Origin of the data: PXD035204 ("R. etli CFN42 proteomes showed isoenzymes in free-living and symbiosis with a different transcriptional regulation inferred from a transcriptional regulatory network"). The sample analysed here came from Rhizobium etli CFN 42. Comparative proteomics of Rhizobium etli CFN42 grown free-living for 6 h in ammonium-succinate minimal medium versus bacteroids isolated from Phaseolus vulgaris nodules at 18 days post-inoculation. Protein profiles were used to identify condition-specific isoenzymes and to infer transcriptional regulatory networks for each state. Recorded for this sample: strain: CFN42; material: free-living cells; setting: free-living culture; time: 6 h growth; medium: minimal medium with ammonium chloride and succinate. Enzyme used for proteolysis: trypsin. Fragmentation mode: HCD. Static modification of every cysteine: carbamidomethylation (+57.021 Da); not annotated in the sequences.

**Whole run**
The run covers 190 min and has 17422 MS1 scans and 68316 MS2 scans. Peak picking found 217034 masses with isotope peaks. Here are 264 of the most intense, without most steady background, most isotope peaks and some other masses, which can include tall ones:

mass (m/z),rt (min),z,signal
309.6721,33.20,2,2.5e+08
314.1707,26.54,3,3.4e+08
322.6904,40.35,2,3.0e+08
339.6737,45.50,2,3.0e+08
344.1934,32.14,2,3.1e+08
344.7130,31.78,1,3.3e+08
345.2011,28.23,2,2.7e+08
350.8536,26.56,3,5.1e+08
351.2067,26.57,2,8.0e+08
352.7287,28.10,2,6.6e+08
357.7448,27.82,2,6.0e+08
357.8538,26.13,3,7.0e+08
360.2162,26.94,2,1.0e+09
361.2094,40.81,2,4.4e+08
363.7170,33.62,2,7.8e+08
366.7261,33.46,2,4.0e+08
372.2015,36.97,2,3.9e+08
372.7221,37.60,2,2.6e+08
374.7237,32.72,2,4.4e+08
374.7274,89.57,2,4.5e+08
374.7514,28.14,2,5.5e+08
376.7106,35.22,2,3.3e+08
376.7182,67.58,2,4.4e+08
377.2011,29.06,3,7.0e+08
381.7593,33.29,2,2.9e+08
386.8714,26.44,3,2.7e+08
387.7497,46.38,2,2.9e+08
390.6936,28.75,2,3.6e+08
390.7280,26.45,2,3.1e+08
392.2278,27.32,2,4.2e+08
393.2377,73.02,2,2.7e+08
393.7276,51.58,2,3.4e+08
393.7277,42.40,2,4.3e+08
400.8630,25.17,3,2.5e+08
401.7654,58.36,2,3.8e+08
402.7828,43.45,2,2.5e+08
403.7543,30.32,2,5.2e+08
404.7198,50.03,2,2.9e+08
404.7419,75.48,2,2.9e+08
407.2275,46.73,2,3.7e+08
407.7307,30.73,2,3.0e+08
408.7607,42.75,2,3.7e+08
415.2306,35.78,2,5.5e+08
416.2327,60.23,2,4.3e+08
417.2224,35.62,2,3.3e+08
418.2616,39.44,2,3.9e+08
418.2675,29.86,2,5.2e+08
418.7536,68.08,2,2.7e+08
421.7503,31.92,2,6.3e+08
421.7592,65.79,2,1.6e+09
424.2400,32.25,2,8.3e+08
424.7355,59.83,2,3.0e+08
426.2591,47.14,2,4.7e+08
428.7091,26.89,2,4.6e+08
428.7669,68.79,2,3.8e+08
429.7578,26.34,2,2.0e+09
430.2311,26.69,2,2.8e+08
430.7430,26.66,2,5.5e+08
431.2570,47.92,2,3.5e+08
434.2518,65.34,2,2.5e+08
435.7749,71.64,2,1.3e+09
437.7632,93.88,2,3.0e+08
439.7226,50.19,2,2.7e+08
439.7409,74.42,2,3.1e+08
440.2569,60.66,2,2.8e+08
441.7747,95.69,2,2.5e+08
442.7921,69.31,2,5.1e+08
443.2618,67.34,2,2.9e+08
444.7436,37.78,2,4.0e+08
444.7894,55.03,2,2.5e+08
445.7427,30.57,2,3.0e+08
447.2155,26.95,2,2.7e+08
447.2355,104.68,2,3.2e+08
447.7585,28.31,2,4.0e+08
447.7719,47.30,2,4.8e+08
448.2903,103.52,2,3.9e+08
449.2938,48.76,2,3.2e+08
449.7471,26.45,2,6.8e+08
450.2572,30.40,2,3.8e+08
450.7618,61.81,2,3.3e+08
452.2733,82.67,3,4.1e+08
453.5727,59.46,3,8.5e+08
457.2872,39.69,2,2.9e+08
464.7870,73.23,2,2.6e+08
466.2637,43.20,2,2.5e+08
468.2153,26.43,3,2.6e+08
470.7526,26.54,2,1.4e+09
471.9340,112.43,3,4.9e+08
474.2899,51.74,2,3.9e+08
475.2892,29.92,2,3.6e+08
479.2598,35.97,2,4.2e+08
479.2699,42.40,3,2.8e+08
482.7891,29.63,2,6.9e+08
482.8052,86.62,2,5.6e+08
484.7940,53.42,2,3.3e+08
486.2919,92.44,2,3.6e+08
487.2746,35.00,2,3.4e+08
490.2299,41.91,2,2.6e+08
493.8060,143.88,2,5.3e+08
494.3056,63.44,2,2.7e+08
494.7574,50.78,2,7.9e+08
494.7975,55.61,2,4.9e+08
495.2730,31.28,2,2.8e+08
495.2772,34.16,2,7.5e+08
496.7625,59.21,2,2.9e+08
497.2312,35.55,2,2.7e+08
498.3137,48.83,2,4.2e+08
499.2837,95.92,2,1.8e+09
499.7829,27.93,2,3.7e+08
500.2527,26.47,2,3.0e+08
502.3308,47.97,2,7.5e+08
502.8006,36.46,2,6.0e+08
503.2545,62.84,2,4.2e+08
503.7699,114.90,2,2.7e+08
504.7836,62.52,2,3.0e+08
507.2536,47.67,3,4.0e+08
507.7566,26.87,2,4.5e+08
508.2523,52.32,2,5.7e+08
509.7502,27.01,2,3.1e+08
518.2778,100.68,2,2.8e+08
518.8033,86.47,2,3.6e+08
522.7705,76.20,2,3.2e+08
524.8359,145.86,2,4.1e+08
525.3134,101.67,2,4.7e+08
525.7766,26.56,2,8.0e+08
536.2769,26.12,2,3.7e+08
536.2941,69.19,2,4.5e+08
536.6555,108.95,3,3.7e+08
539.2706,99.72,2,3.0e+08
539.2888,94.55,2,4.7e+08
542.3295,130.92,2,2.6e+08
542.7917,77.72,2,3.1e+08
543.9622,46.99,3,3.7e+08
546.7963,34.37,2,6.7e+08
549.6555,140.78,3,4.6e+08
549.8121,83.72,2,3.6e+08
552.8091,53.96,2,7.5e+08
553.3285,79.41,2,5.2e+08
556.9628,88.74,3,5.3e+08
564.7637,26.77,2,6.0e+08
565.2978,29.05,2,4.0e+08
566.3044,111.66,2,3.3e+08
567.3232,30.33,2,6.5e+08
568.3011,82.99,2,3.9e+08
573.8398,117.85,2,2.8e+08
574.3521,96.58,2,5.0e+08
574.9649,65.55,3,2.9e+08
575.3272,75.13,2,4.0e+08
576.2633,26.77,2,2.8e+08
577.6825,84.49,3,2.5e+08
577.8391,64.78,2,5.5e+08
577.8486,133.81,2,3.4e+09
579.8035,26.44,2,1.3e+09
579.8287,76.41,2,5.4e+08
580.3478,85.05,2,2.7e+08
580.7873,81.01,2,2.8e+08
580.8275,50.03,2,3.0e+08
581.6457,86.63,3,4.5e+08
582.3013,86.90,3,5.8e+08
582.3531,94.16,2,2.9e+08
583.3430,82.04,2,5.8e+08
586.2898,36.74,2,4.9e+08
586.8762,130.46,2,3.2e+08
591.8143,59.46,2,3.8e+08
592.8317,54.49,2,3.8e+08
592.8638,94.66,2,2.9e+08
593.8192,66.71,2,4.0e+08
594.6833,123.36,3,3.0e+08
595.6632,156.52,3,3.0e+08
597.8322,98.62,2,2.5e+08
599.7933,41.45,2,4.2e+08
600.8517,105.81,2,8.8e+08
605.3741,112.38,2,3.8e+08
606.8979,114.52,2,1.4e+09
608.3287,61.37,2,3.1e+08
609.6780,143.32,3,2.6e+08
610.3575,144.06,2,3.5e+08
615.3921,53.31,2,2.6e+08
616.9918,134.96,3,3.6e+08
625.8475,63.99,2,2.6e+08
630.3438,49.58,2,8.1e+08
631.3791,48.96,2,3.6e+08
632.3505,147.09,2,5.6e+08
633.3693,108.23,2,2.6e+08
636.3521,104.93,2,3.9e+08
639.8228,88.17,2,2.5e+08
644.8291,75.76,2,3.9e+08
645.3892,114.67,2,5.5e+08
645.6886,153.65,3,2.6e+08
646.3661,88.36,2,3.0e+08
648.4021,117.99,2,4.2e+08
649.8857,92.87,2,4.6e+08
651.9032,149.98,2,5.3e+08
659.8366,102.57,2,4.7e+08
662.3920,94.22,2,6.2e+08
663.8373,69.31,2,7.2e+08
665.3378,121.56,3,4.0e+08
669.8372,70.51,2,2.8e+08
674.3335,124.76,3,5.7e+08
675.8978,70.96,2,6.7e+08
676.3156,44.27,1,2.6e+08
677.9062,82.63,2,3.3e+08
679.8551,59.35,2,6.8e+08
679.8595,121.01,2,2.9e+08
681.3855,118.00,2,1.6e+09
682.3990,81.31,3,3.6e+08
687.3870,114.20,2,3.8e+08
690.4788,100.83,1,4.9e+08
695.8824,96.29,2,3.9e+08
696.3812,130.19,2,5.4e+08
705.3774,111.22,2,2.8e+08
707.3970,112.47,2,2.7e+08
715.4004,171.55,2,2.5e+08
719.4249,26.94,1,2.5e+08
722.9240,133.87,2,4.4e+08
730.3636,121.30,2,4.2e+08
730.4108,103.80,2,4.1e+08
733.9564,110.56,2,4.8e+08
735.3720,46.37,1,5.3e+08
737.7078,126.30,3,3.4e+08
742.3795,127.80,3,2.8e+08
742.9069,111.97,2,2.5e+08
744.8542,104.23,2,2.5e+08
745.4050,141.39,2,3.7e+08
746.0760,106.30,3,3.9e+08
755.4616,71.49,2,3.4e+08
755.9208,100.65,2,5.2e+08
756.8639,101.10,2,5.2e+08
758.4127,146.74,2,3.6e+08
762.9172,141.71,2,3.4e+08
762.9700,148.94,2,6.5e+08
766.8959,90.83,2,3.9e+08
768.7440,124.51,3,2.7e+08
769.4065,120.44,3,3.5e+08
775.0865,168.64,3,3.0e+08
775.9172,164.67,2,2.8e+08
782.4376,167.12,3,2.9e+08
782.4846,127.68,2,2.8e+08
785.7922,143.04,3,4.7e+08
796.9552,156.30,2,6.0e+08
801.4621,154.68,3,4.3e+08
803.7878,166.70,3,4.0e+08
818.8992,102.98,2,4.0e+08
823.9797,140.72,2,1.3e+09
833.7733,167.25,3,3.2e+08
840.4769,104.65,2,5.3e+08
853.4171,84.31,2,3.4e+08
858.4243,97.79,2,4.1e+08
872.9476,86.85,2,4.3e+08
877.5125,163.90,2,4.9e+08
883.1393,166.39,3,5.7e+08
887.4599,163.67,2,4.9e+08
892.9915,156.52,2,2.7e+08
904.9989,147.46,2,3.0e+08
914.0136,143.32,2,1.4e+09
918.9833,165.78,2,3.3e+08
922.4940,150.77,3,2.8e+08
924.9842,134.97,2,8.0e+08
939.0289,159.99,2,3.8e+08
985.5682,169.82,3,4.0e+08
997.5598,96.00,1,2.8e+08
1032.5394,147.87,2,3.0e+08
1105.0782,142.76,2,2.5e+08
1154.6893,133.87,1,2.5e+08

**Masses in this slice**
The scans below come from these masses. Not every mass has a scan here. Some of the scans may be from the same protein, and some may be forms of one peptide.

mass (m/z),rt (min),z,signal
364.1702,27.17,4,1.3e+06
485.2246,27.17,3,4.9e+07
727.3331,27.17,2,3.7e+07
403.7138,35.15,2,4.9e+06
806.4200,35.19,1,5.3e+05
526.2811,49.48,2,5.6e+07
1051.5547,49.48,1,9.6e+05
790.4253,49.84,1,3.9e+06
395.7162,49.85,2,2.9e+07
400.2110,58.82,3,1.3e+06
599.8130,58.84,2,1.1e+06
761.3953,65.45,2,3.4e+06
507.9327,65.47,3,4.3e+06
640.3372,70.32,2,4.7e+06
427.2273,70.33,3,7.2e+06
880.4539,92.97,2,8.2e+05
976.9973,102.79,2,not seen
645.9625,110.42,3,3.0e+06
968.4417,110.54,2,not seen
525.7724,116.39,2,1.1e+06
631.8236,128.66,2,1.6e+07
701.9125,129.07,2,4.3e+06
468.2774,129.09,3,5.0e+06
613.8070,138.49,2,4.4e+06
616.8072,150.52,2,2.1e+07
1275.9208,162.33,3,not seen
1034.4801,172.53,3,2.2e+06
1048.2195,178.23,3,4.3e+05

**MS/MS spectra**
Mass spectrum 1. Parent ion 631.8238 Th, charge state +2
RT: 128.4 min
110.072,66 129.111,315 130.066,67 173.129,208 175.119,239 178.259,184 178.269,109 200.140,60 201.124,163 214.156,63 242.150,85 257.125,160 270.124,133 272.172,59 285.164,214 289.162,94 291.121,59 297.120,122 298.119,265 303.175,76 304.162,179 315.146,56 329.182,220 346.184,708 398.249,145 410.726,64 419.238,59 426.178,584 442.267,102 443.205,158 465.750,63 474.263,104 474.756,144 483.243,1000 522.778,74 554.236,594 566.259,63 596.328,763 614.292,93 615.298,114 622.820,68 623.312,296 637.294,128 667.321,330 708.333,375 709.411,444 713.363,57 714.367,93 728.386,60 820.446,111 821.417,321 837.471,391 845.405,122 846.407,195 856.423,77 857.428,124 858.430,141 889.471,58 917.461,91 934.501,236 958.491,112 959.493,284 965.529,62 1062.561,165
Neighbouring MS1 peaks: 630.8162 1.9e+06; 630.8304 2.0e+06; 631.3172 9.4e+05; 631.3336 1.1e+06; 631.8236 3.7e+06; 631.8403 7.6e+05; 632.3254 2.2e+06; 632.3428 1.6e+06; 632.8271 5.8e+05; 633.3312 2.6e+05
Candidate sequences:
  (pyro)-QWQQLLHGNR [99%]
From: Acetolactate synthase (ilvI, Q2K6H7)
Annotated peaks: immonium H (110.072); y1 (175.119); internal QL-28 (214.156); internal QL (242.150); internal QQ (257.125); a2 (270.124); y2 (289.162); b2 (298.119); internal WQ (315.146); y3 (346.184); y7-17^2+ (410.726); y7^2+ (419.238); b3 (426.178); internal WQQ (443.205); y8-17^2+ (474.756); y4 (483.243); b4 (554.236); y5 (596.328); parent-18^2+ (622.820); parent-17^2+ (623.312); b5 (667.321); y6 (709.411); y7-17 (820.446); y7 (837.471); a7 (889.471); b7 (917.461); y8 (965.529)
Probable second peptide in the scan: TVQLIAAFDER [z=2] - b2 (201.124); y2 (304.162); b3 (329.182); b4 (442.267); y4 (566.259); y5 (637.294); y6 (708.333); y7 (821.417); y8 (934.501); y9 (1062.561)

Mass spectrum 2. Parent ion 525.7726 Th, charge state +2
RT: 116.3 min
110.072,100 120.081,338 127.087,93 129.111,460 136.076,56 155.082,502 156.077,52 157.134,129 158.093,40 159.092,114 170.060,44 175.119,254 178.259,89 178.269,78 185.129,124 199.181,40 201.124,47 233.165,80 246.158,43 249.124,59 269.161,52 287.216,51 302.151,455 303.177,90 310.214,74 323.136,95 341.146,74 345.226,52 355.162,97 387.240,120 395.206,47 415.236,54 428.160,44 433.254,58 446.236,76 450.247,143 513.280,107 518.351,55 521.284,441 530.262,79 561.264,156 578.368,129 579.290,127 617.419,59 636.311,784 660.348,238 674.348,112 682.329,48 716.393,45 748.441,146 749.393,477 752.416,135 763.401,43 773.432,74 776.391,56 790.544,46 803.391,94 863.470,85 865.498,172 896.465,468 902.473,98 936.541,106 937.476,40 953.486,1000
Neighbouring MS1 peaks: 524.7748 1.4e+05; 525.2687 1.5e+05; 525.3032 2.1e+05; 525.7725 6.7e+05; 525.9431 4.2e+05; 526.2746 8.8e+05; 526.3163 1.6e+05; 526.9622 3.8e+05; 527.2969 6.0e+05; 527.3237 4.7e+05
Candidate sequences:
  PGFIDAFQR [99%]
From: 7-cyano-7-deazaguanine synthase (queC, Q2K3X0)
Annotated peaks: immonium F (120.081); a2 (127.087); b2 (155.082); y1-17 (158.093); y1 (175.119); b3 (302.151); y2 (303.177); a4 (387.240); b4 (415.236); y3 (450.247); y4 (521.284); b5 (530.262); y5 (636.311); y6 (749.393); y7 (896.465); y8 (953.486)

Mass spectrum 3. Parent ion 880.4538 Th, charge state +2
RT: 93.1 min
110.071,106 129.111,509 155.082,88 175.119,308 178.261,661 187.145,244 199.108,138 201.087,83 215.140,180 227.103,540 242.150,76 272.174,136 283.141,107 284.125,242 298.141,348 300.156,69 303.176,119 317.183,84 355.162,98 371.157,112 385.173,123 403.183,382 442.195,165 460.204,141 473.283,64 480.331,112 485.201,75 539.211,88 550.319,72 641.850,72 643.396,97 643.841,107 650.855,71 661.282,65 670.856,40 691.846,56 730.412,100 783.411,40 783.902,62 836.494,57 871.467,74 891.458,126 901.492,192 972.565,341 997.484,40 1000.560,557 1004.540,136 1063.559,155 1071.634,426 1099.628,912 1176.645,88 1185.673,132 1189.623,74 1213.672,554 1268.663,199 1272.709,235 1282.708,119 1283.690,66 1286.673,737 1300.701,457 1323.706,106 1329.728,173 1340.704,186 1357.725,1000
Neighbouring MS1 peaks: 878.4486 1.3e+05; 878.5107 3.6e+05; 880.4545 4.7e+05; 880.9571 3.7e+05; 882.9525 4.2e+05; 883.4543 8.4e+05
Candidate sequences:
  RPIIYSGGGVVNSGPEAS [99%]
From: Acetolactate synthase (ilvI, Q2K6H7)
Annotated peaks: internal GP (155.082); internal PE-28 (199.108); internal EA (201.087); internal PE (227.103); internal GPE (284.125); internal PEA (298.141); internal GPEA (355.162); internal SGPE (371.157); y4-18 (385.173); y4 (403.183); y5-18 (442.195); y5 (460.204); b4 (480.331); b11^2+ (550.319); b13-18^2+ (641.850); b5 (643.396); b13^2+ (650.855); y7 (661.282); b14-17^2+ (670.856); b16-18^2+ (783.411); b16-17^2+ (783.902); b9 (901.492); a10 (972.565); b10 (1000.560); a11 (1071.634); b11 (1099.628); a12 (1185.673); b12 (1213.672); a13 (1272.709); b13 (1300.701); a14 (1329.728); b14-17 (1340.704); b14 (1357.725)

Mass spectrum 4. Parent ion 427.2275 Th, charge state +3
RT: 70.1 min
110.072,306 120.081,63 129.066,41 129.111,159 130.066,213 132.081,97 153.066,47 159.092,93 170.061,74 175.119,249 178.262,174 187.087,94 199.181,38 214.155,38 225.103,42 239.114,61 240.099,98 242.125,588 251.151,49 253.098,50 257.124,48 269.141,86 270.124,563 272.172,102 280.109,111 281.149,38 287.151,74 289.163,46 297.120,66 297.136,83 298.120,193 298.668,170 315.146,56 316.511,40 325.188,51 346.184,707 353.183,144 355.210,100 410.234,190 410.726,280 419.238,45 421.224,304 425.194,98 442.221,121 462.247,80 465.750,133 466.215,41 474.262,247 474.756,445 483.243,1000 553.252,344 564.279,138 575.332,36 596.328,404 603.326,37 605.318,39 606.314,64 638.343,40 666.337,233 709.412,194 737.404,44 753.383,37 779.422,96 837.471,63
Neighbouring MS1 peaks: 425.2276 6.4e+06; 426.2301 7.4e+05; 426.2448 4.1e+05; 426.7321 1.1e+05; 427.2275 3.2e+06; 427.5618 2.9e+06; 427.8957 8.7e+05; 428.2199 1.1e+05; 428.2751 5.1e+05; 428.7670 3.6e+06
Compared with scan 1, the neutral mass is about 17.03 Da heavier. Shared peaks include scan 1's y1, y2, y3, y4, y5, y6, y7 and y7^2+. Shifted by that mass: scan 1's b2 to 315.146.
Candidate sequences:
  QWQQLLHGNR [99%]
From: Acetolactate synthase (ilvI, Q2K6H7)
Annotated peaks: immonium H (110.072); immonium W (159.092); y1 (175.119); y4^2+ (242.125); internal LH (251.151); internal QQ (257.124); a2 (287.151); y2 (289.163); b2-18 (297.136); b2-17 (298.120); y5^2+ (298.668); b2 (315.146); y3 (346.184); y6^2+ (355.210); y7-17^2+ (410.726); y7^2+ (419.238); parent-18^3+ (421.224); b3-18 (425.194); y4-17 (466.215); y8-17^2+ (474.756); y4 (483.243); b4-18 (553.252); y5 (596.328); b5-18 (666.337); y6 (709.412); b6-18 (779.422); y7 (837.471)

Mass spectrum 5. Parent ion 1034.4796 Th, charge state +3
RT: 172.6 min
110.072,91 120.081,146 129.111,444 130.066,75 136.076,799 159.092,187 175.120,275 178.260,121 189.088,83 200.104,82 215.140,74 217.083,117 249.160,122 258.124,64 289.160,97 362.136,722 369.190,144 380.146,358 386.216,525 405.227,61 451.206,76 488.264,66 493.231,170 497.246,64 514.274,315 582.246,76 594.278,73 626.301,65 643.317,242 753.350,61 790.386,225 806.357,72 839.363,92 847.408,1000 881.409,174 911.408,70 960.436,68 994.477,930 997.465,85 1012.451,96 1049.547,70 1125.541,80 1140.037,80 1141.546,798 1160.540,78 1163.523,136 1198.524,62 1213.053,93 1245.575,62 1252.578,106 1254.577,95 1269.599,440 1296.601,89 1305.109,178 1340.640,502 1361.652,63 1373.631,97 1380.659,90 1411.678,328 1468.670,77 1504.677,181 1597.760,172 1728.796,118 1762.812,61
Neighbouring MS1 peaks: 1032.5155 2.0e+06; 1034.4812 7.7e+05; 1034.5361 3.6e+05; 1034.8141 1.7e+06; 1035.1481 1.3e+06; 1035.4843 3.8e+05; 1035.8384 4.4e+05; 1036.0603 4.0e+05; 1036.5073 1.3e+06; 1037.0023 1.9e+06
Candidate sequences:
  DTYITTEVGQHQMWAAQFFGFEQPNR [99%]
From: Acetolactate synthase (ilvI, Q2K6H7)
Annotated peaks: immonium H (110.072); immonium F (120.081); immonium Y (136.076); immonium W (159.092); y1 (175.120); a2 (189.088); internal AQ (200.104); internal IT (215.140); b2 (217.083); internal WA (258.124); y2 (289.160); b3-18 (362.136); y3-17 (369.190); b3 (380.146); y3 (386.216); internal GQHQ (451.206); b4 (493.231); y4-17 (497.246); y4 (514.274); b5 (594.278); y5 (643.317); y6 (790.386); b7-18 (806.357); y7 (847.408); b15^2+ (881.409); y8 (994.477); y16^2+ (997.465); y9 (1141.546); b11 (1245.575); y10-17 (1252.578); y21^2+ (1254.577); y10 (1269.599); y22-17^2+ (1296.601); y22^2+ (1305.109); y11 (1340.640); y23^2+ (1361.652); b12 (1373.631); y12 (1411.678); b13 (1504.677); y13 (1597.760); y14 (1728.796)

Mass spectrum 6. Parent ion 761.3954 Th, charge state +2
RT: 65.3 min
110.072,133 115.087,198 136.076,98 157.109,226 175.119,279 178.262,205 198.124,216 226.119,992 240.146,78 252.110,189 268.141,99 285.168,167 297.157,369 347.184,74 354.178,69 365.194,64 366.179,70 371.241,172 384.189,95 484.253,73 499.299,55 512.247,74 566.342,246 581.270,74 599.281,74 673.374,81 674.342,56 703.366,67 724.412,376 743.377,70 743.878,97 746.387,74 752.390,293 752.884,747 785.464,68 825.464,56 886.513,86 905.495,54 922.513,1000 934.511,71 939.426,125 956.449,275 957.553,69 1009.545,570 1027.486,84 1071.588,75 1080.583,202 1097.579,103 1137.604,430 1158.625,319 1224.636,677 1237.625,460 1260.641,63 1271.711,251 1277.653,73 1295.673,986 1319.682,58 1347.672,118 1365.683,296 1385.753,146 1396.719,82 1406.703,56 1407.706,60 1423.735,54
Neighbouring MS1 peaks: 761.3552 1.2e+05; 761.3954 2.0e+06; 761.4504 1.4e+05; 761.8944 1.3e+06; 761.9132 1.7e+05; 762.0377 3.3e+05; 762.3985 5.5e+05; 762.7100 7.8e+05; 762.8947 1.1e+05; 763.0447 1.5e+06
Candidate sequences:
  RQPLAPPSSYYSR [99%]
From: Trans-aconitate 2-methyltransferase (tam, Q2KAZ5)
Annotated peaks: immonium Y (136.076); y1-18 (157.109); y1 (175.119); b2-17 (268.141); b2 (285.168); b3-17 (365.194); b5 (566.342); b12^2+ (674.342); parent-18^2+ (752.390); parent-17^2+ (752.884); b9 (934.511); y8-17 (939.426); y8 (956.449); y9 (1027.486); b10 (1097.579); y11 (1237.625); b11 (1260.641); a12 (1319.682); b12 (1347.672); y12 (1365.683)

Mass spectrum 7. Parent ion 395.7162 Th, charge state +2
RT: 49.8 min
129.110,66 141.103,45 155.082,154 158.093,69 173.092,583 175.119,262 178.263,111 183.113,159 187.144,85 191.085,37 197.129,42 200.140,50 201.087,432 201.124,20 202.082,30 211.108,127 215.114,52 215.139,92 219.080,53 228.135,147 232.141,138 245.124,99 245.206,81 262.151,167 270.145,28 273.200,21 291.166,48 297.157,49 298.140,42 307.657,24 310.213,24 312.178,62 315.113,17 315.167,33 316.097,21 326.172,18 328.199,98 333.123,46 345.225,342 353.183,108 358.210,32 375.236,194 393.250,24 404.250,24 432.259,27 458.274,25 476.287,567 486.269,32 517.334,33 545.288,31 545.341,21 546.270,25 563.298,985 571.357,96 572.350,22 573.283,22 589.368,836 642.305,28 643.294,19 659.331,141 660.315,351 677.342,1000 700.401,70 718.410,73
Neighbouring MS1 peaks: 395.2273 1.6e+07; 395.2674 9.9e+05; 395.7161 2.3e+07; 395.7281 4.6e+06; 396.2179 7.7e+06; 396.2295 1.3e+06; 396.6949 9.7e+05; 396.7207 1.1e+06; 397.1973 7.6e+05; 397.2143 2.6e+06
Candidate sequences:
  INSMLGR [99%]
From: Acetyl-coenzyme A carboxylase carboxyl transferase subunit beta (accD, Q2KE80)
Annotated peaks: y1-17 (158.093); y1 (175.119); internal SM-28 (191.085); a2 (200.140); internal NS (202.082); b2-17 (211.108); y2-17 (215.114); internal SM (219.080); b2 (228.135); y2 (232.141); b3-18 (297.157); b3-17 (298.140); internal NSM-18 (315.113); b3 (315.167); y3-17 (328.199); internal NSM (333.123); y3 (345.225); y5-18 (545.288); y5-17 (546.270); y5 (563.298); y6-18 (659.331); y6-17 (660.315); y6 (677.342)

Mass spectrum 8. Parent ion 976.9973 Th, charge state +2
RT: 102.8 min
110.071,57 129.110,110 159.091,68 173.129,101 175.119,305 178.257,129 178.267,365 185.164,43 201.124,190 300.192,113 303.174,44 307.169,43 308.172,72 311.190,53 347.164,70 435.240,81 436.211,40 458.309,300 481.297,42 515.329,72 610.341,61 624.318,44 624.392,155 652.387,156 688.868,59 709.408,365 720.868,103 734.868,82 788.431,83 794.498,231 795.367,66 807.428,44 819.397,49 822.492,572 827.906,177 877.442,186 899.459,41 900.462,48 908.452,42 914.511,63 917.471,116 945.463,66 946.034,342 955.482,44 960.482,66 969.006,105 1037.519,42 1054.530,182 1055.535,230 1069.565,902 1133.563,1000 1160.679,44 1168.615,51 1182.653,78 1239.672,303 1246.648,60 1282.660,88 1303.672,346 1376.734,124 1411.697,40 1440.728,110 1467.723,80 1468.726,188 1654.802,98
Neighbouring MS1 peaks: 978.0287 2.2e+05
Candidate sequences: none found

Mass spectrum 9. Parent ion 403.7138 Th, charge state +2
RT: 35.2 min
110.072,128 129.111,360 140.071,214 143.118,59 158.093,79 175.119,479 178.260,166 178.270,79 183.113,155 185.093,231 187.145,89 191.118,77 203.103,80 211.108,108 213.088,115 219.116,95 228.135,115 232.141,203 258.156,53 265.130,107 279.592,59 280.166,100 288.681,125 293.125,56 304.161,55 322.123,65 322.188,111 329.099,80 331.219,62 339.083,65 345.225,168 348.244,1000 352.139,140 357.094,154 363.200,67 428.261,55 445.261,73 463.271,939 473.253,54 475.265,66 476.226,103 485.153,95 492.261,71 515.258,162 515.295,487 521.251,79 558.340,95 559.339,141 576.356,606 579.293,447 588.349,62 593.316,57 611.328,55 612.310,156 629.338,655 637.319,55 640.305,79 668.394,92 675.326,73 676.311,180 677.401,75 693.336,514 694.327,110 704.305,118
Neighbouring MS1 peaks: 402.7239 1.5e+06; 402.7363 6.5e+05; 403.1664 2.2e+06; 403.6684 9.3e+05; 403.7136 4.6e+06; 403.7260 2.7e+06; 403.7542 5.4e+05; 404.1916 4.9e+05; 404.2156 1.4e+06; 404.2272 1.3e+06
Against scan 7, the neutral mass is about 16.00 Da heavier. The peaks in common include scan 7's b2, y1, y2 and y3. Shifted by that mass: scan 7's y5 to 579.293, y6 to 693.336.
Candidate sequences:
  INSM(ox)LGR [99%]
From: Acetyl-coenzyme A carboxylase carboxyl transferase subunit beta (accD, Q2KE80)
Annotated peaks: y1-17 (158.093); y1 (175.119); b2-17 (211.108); b2 (228.135); y2 (232.141); y3 (345.225); y4-64 (428.261); y4 (492.261); y5-64 (515.295); y5 (579.293); y6-64 (629.338); y6-18 (675.326); y6-17 (676.311); y6 (693.336)

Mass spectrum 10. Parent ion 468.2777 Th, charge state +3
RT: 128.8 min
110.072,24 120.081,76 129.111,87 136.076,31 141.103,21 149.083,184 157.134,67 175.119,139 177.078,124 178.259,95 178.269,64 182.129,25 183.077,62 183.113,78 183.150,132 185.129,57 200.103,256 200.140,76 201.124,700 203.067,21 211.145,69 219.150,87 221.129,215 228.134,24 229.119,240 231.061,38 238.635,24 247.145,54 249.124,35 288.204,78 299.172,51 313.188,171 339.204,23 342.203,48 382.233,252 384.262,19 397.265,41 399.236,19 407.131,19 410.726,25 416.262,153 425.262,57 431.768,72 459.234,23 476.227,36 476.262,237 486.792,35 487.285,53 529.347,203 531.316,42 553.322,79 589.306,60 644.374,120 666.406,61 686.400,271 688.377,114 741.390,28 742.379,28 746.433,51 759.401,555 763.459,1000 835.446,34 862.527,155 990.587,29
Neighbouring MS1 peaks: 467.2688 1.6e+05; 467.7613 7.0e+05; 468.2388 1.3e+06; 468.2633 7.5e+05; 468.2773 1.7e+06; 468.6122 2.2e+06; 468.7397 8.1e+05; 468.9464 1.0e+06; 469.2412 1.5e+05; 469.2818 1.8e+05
Candidate sequences:
  DLLAQVPLQHLR [99%]
From: Trans-aconitate 2-methyltransferase (tam, Q2KAZ5)
Annotated peaks: immonium H (110.072); internal LA-28 (157.134); y1 (175.119); internal PL-28 (183.150); internal LA (185.129); internal AQ (200.103); internal QV-28 (200.140); a2 (201.124); internal PL (211.145); internal QV (228.134); b2 (229.119); y2 (288.204); internal AQV (299.172); internal LAQ (313.188); internal PLQ (339.204); b3 (342.203); y6^2+ (382.233); y3 (425.262); y7^2+ (431.768); internal PLQH (476.262); y8-17^2+ (487.285); y9^2+ (531.316); y4 (553.322); y5 (666.406); y6-17 (746.433); y6 (763.459); y7 (862.527); y8 (990.587)

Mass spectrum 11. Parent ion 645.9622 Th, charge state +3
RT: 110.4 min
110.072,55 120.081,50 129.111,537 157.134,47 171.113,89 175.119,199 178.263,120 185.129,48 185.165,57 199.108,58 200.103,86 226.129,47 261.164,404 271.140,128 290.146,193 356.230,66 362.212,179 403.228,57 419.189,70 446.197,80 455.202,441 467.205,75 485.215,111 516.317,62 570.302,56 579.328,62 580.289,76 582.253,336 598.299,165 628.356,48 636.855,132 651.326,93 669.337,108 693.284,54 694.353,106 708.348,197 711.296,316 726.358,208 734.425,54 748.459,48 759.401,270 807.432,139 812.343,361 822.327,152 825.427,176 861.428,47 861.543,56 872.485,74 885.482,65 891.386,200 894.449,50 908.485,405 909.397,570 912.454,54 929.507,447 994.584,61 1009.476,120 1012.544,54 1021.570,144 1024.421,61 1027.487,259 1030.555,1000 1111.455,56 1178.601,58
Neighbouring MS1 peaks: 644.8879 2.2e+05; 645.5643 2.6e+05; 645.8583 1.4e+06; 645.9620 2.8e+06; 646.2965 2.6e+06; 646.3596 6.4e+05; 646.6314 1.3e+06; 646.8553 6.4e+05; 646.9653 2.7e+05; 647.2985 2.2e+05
Candidate sequences:
  EAFHLAGVSDPTEYEDR [99%]
From: 7-cyano-7-deazaguanine synthase (queC, Q2K3X0)
Annotated peaks: immonium H (110.072); immonium F (120.081); internal LA-28 (157.134); internal PT-28 (171.113); y1 (175.119); internal LA (185.129); internal PT (199.108); y2 (290.146); y3 (419.189); y7-18^2+ (446.197); y7^2+ (455.202); b4-18 (467.205); b4 (485.215); a5 (570.302); b5-18 (580.289); y4 (582.253); b5 (598.299); b6-18 (651.326); b6 (669.337); y5-18 (693.284); b7-18 (708.348); y5 (711.296); b7 (726.358); y6 (812.343); b8 (825.427); y7-18 (891.386); b9-18 (894.449); y7 (909.397); b9 (912.454); b10-18 (1009.476); y8 (1024.421); b10 (1027.487); y9 (1111.455)

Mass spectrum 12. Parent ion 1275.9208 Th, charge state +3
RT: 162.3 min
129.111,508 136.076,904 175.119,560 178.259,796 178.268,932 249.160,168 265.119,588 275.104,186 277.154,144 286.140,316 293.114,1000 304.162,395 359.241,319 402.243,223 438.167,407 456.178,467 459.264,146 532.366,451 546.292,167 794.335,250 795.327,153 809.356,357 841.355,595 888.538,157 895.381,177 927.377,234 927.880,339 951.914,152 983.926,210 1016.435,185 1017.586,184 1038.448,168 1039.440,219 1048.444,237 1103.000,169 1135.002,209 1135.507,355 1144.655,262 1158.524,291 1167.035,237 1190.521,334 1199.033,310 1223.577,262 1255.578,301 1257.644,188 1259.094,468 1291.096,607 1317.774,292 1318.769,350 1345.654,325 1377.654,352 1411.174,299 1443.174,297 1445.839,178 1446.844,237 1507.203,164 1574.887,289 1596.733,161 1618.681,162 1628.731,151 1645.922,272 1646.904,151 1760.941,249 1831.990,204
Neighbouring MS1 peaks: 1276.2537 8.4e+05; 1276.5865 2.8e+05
Candidate sequences: not identified

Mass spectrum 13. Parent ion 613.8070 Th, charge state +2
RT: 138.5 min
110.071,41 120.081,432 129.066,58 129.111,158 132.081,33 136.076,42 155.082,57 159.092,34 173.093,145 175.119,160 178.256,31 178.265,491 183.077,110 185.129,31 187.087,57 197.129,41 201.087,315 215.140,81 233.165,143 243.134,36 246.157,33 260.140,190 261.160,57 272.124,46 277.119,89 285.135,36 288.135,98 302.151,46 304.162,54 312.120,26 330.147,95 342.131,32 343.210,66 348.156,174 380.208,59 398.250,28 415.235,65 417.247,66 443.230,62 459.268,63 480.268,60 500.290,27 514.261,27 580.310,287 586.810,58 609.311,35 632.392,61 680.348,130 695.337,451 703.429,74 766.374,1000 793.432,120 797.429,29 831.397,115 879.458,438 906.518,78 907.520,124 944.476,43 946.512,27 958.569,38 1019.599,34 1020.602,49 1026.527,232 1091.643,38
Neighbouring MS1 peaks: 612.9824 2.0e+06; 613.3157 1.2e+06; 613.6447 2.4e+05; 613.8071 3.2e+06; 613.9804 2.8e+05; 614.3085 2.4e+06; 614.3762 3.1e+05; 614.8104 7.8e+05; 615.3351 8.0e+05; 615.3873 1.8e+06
Candidate sequences:
  EAFLADYLER [99%]
From: Trans-aconitate 2-methyltransferase (tam, Q2KAZ5)
Annotated peaks: immonium F (120.081); immonium Y (136.076); a2 (173.093); y1 (175.119); b2-18 (183.077); internal LA (185.129); b2 (201.087); internal LE-28 (215.140); internal FL-28 (233.165); internal LE (243.134); internal FL (261.160); y2 (304.162); b3-18 (330.147); b3 (348.156); y3 (417.247); b4-18 (443.230); y4 (580.310); y5 (695.337); y6 (766.374); y7 (879.458); y8 (1026.527)
Probable second peptide in the scan: TWEEAEALLIAEHPAR [z=3] - y2 (246.157); b2 (288.135); y3 (343.210); y4 (480.268); y5 (609.311); y6 (680.348); y7 (793.432); y8 (906.518); y9 (1019.599)

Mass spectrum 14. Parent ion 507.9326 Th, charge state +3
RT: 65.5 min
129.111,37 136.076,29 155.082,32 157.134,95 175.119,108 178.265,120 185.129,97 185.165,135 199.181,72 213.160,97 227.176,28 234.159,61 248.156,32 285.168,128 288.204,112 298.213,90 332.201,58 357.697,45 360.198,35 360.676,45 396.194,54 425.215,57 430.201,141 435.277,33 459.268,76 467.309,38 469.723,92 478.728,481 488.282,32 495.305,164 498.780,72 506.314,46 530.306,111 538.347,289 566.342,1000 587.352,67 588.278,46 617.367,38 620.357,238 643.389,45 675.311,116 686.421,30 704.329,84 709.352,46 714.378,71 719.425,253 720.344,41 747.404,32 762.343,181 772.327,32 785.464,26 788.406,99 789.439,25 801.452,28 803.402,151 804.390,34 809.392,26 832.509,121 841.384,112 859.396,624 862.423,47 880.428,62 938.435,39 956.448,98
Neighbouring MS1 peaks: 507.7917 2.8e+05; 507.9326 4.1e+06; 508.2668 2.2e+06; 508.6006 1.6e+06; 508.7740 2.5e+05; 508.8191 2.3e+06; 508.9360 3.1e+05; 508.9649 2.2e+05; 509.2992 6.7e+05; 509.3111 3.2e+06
Same neutral mass as scan 6, in a different charge state and at about the same time. The peaks in common include that scan's b2, b5, y1 and y8.
Candidate sequences:
  RQPLAPPSSYYSR [99%]
From: Trans-aconitate 2-methyltransferase (tam, Q2KAZ5)
Annotated peaks: immonium Y (136.076); internal LA-28 (157.134); y1 (175.119); internal LA (185.129); b4^2+ (248.156); b2 (285.168); b6^2+ (332.201); y3 (425.215); y7^2+ (430.201); a4 (467.309); y8-18^2+ (469.723); y8^2+ (478.728); b4 (495.305); a5 (538.347); b5 (566.342); y4 (588.278); y5 (675.311); y6 (762.343); y7-18 (841.384); y7 (859.396); y8-18 (938.435); y8 (956.448)

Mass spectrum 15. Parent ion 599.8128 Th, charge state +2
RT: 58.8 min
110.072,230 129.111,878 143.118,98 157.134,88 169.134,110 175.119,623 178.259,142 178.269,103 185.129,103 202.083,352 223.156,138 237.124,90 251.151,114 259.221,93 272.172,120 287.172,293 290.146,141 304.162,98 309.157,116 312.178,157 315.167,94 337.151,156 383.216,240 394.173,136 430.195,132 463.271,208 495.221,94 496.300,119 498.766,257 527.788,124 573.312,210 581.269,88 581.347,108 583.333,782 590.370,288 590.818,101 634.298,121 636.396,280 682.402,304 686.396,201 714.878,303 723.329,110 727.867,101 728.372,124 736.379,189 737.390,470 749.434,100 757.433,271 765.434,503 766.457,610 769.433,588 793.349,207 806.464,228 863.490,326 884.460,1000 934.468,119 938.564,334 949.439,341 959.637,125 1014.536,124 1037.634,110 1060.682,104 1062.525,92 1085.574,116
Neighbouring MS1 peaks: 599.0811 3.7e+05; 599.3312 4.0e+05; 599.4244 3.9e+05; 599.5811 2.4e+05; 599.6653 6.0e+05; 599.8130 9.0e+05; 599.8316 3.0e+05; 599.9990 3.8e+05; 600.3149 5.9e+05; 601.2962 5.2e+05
Candidate sequences:
  SGGLDSVSLAHR [99%]
From: 7-cyano-7-deazaguanine synthase (queC, Q2K3X0)
Annotated peaks: immonium H (110.072); y1 (175.119); b3 (202.083); a4 (287.172); y2 (312.178); b4 (315.167); y3 (383.216); b5 (430.195); y4 (496.300); y10^2+ (527.788); y5 (583.333); y6 (682.402); y7 (769.433); y8 (884.460)

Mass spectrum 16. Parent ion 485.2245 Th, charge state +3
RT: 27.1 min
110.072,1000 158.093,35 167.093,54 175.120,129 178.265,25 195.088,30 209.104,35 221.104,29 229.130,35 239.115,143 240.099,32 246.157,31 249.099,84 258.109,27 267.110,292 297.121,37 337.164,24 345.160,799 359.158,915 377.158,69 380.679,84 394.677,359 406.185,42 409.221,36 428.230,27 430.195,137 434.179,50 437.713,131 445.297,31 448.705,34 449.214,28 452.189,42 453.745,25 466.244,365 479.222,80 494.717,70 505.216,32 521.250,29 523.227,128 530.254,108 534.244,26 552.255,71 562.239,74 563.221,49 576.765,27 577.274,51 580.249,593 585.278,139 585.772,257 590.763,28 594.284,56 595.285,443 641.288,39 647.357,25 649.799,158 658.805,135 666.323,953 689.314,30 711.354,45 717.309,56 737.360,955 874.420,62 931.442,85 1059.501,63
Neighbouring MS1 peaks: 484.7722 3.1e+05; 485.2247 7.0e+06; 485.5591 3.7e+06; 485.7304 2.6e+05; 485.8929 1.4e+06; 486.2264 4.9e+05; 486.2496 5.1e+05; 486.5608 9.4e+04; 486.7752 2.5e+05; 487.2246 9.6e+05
Candidate sequences:
  HEQGAGHAAEGYAR [99%]
From: Acetolactate synthase (ilvI, Q2K6H7)
Annotated peaks: immonium H (110.072); y1-17 (158.093); internal GH-28 (167.093); y1 (175.120); internal GH (195.088); internal HA (209.104); y2-17 (229.130); a2 (239.115); internal EQ-18 (240.099); y2 (246.157); b2-18 (249.099); internal EQ (258.109); b2 (267.110); internal AGHA (337.164); b7^2+ (359.158); b3-18 (377.158); b8^2+ (394.677); y3 (409.221); b9^2+ (430.195); b4-18 (434.179); y8^2+ (437.713); y4-17 (449.214); b4 (452.189); y4 (466.244); parent-18^3+ (479.222); b10^2+ (494.717); b5-18 (505.216); y11-18^2+ (521.250); b5 (523.227); y11^2+ (530.254); a6 (552.255); b6-18 (562.239); b6-17 (563.221); y5-18 (577.274); b6 (580.249); y12-18^2+ (585.278); y12-17^2+ (585.772); y12^2+ (594.284); y5 (595.285); y13-18^2+ (649.799); y13^2+ (658.805); y6 (666.323); a7 (689.314); b7 (717.309); y7 (737.360); y8 (874.420); y9 (931.442); y11 (1059.501)

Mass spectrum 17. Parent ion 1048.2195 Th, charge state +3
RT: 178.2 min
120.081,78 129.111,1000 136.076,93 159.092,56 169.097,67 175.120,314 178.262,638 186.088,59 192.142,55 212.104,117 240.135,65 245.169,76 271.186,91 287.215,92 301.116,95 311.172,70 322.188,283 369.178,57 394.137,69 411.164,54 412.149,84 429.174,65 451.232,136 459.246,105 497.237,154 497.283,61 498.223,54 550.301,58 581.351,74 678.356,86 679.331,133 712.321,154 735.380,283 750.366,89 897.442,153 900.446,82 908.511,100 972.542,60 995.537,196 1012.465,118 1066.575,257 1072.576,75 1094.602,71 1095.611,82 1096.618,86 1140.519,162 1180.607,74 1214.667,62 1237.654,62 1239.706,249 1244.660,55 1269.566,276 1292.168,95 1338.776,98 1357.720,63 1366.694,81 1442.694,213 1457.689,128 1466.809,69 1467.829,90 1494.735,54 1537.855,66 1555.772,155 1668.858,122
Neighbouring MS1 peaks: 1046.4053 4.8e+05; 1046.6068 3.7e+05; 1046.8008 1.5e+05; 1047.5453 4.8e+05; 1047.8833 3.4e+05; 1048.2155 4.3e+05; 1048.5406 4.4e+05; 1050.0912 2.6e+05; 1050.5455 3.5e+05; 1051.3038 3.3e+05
Candidate sequences: none found

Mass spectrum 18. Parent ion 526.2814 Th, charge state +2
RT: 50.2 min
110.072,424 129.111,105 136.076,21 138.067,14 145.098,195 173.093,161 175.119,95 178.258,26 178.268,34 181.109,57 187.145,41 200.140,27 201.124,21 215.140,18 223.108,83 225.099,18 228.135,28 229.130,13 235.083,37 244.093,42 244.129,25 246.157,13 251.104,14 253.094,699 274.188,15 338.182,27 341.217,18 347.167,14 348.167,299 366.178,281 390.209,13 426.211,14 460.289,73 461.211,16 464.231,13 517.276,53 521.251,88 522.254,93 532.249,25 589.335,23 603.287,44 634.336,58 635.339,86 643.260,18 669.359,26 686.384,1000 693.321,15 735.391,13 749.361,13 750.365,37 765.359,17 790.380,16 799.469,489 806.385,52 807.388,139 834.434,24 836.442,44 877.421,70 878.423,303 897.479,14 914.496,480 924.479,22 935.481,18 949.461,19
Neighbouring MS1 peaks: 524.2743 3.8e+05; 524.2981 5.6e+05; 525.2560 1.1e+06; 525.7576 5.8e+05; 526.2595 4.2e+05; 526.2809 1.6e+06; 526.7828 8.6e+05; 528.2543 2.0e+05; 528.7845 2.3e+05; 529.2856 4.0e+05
Candidate sequences:
  HDIPETLAR [99%]
From: Acetyl-coenzyme A carboxylase carboxyl transferase subunit beta (accD, Q2KE80)
Annotated peaks: immonium H (110.072); y1 (175.119); internal TL-28 (187.145); internal TL (215.140); a2 (225.099); y2-17 (229.130); b2-18 (235.083); y2 (246.157); b2 (253.094); a3 (338.182); b6^2+ (347.167); b3-18 (348.167); b3 (366.178); y4 (460.289); parent-18^2+ (517.276); y5 (589.335); y6-17 (669.359); y6 (686.384); b6 (693.321); y7 (799.469); y8 (914.496)
Probable second peptide in the scan: TAAGDLGGTMR [z=2] - b2 (173.093); b3 (244.129); y4 (464.231); y5 (521.251); y6 (634.336); y7 (749.361); y8 (806.385); y9 (877.421)

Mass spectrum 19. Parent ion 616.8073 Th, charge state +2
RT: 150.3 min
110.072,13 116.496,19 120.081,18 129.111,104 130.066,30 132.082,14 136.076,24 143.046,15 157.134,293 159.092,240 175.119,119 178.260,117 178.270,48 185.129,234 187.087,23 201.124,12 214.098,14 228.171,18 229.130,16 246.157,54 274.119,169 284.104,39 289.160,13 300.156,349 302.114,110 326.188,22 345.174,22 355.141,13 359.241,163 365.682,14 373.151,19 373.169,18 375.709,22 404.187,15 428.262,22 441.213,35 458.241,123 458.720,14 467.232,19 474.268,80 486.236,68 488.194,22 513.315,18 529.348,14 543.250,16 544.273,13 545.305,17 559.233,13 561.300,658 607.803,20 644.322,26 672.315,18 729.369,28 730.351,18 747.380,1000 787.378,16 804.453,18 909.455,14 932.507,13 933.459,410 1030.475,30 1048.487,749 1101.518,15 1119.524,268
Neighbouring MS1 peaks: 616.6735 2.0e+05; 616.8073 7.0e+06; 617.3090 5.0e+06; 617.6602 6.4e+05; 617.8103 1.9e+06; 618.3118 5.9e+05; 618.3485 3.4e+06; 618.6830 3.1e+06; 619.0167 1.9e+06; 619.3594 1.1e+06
Candidate sequences:
  LADWWSDIAR [99%]
From: Acetolactate synthase (ilvI, Q2K6H7)
Annotated peaks: a2 (157.134); immonium W (159.092); y1 (175.119); b2 (185.129); y2-17 (229.130); y2 (246.157); internal WS (274.119); b3 (300.156); internal DW (302.114); internal WW-28 (345.174); y3 (359.241); y6-17^2+ (365.682); internal ADW (373.151); internal WW (373.169); a4 (458.241); y7-17^2+ (458.720); y7^2+ (467.232); y4 (474.268); b4 (486.236); internal DWW (488.194); y5-17 (544.273); internal ADWW (559.233); y5 (561.300); parent-18^2+ (607.803); a5 (644.322); b5 (672.315); y6-18 (729.369); y6-17 (730.351); y6 (747.380); y7 (933.459); y8-18 (1030.475); y8 (1048.487); y9-18 (1101.518); y9 (1119.524)

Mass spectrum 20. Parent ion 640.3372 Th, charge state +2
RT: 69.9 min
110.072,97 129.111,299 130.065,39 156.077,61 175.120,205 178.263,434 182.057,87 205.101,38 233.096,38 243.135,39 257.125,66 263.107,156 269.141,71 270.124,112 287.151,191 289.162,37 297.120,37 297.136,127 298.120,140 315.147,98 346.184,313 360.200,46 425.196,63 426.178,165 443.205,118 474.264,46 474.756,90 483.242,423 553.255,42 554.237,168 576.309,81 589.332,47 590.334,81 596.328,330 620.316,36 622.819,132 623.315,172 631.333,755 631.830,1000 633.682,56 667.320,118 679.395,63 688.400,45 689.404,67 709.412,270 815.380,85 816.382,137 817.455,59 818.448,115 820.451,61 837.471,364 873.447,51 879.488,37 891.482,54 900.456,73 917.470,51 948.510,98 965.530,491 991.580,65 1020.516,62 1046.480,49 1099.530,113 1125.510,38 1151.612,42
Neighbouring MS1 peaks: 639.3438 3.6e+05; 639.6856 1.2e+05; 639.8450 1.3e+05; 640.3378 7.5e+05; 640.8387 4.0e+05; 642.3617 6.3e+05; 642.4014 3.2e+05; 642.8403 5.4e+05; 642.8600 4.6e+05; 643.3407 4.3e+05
Same neutral mass as scan 4, in a different charge state and at about the same time. Shared peaks include scan 4's b2, y1, y2, y3, y4, y5, y6 and y7.
Candidate sequences:
  QWQQLLHGNR [99%]
From: Acetolactate synthase (ilvI, Q2K6H7)
Annotated peaks: immonium H (110.072); y1 (175.120); internal QQ (257.125); a2 (287.151); y2 (289.162); b2-18 (297.136); b2-17 (298.120); b2 (315.147); y3 (346.184); b3-18 (425.196); b3-17 (426.178); b3 (443.205); y8-17^2+ (474.756); y4 (483.242); b4-18 (553.255); b4-17 (554.237); y9^2+ (576.309); y5 (596.328); parent-18^2+ (631.333); parent-17^2+ (631.830); b5-17 (667.320); y6 (709.412); y7-17 (820.451); y7 (837.471); b7-17 (917.470); y8-17 (948.510); y8 (965.530); y9 (1151.612)

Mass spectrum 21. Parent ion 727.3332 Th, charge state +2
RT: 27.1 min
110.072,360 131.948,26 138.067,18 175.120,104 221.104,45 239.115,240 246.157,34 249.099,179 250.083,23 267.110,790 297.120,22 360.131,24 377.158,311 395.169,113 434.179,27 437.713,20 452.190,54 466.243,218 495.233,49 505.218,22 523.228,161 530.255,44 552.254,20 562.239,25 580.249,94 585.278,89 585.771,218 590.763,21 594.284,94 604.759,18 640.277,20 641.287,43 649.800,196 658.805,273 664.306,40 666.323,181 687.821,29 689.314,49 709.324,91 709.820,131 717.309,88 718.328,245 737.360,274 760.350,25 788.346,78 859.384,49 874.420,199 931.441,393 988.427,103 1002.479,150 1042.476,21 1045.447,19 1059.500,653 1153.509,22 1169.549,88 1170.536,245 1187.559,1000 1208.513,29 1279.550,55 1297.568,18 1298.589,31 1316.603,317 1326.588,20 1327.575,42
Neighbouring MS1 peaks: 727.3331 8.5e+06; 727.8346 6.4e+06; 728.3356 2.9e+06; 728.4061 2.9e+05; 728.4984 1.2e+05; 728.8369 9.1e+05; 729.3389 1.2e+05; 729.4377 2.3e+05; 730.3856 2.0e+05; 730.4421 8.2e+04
The same neutral mass as scan 16, in a different charge state and at about the same time. Shared peaks include scan 16's y7, y8, y8^2+, y9, y11, y11^2+, y12^2+ and y13^2+.
Candidate sequences:
  HEQGAGHAAEGYAR [99%]
From: Acetolactate synthase (ilvI, Q2K6H7)
Annotated peaks: immonium H (110.072); y1 (175.120); a2 (239.115); y2 (246.157); b2-18 (249.099); b2 (267.110); b3-18 (377.158); b3 (395.169); b4-18 (434.179); y8^2+ (437.713); b4 (452.190); y4 (466.243); a5 (495.233); b5-18 (505.218); b5 (523.228); y11^2+ (530.255); a6 (552.254); b6-18 (562.239); b6 (580.249); y12-18^2+ (585.278); y12-17^2+ (585.771); y12^2+ (594.284); b12^2+ (604.759); b13^2+ (640.277); y13-18^2+ (649.800); y13^2+ (658.805); y6 (666.323); a7 (689.314); b7 (717.309); parent-18^2+ (718.328); y7 (737.360); a8 (760.350); b8 (788.346); b9 (859.384); y8 (874.420); y9 (931.441); b10 (988.427); y10 (1002.479); y11-17 (1042.476); b11 (1045.447); y11 (1059.500); y12-18 (1169.549); y12-17 (1170.536); y12 (1187.559); b12 (1208.513); b13 (1279.550); y13-18 (1298.589); y13 (1316.603)

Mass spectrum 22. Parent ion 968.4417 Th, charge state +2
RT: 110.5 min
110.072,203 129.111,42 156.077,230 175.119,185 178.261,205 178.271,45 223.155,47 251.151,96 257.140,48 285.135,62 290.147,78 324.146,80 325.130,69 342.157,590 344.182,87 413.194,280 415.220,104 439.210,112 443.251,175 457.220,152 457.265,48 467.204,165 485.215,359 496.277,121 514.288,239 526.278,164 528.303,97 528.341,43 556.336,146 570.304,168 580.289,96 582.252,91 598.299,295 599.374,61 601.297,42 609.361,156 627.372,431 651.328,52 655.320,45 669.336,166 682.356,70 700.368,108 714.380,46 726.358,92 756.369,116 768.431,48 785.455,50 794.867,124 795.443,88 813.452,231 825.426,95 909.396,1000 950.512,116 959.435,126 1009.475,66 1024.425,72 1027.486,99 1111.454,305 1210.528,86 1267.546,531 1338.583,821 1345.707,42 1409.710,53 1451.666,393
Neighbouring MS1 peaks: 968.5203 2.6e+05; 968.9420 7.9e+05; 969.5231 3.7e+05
Same neutral mass as scan 11, in a different charge state and at about the same time. Shared peaks include that scan's b8, b10, y1, y2, y4, y7, y8 and y9.
Candidate sequences:
  EAFHLAGVSDPTEYEDR [99%]
From: 7-cyano-7-deazaguanine synthase (queC, Q2K3X0)
Annotated peaks: immonium H (110.072); y1 (175.119); internal HL-28 (223.155); internal HL (251.151); internal FH-28 (257.140); internal FH (285.135); y2 (290.147); a4 (457.220); b4-18 (467.204); b4 (485.215); a5 (570.304); b5-18 (580.289); y4 (582.252); b5 (598.299); b6-18 (651.328); b6 (669.336); b7 (726.358); y14^2+ (794.867); b8 (825.426); y7 (909.396); parent-18^2+ (959.435); b10-18 (1009.475); y8 (1024.425); b10 (1027.486); y9 (1111.454); y10 (1210.528); y11 (1267.546); y12 (1338.583); y13 (1451.666)

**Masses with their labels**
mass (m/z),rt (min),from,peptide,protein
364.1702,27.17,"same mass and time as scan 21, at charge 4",HEQGAGHAAEGYAR,ilvI
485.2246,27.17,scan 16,HEQGAGHAAEGYAR,ilvI
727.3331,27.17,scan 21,HEQGAGHAAEGYAR,ilvI
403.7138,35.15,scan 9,INSM(ox)LGR,accD
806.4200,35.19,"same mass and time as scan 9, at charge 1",INSM(ox)LGR,accD
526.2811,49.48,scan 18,HDIPETLAR,accD
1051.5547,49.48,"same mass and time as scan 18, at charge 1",HDIPETLAR,accD
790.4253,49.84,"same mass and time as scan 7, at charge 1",INSMLGR,accD
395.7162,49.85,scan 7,INSMLGR,accD
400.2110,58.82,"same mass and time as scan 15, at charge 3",SGGLDSVSLAHR,queC
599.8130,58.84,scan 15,SGGLDSVSLAHR,queC
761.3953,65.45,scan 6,RQPLAPPSSYYSR,tam
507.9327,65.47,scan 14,RQPLAPPSSYYSR,tam
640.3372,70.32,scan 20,QWQQLLHGNR,ilvI
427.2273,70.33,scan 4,QWQQLLHGNR,ilvI
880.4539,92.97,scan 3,RPIIYSGGGVVNSGPEAS,ilvI
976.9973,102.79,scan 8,not assigned,-
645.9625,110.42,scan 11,EAFHLAGVSDPTEYEDR,queC
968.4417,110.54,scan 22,EAFHLAGVSDPTEYEDR,queC
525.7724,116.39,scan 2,PGFIDAFQR,queC
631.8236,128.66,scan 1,(pyro)-QWQQLLHGNR,ilvI
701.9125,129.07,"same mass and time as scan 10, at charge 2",DLLAQVPLQHLR,tam
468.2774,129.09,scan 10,DLLAQVPLQHLR,tam
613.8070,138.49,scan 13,EAFLADYLER,tam
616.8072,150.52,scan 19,LADWWSDIAR,ilvI
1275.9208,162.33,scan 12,not assigned,-
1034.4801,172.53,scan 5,DTYITTEVGQHQMWAAQFFGFEQPNR,ilvI
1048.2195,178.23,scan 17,not assigned,-

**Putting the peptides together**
- Scans 1, 3, 4, 5, 16, 19, 20 and 21: 5 peptides of Acetolactate synthase (ilvI, Q2K6H7). These scans cover residues 47-60, 204-221, 345-354, 387-412 and 482-491 of its 585 residues.
- Scans 2, 11, 15 and 22: 3 peptides of 7-cyano-7-deazaguanine synthase (queC, Q2K3X0). These scans cover residues 8-19, 134-142 and 204-220 of its 236 residues.
- Scans 6, 10, 13 and 14: 3 peptides of Trans-aconitate 2-methyltransferase (tam, Q2KAZ5). These scans cover residues 21-32, 161-173 and 220-229 of its 256 residues.
- Scans 7, 9 and 18: 2 peptides of Acetyl-coenzyme A carboxylase carboxyl transferase subunit beta (accD, Q2KE80). These scans cover residues 12-18 and 266-274 of its 301 residues.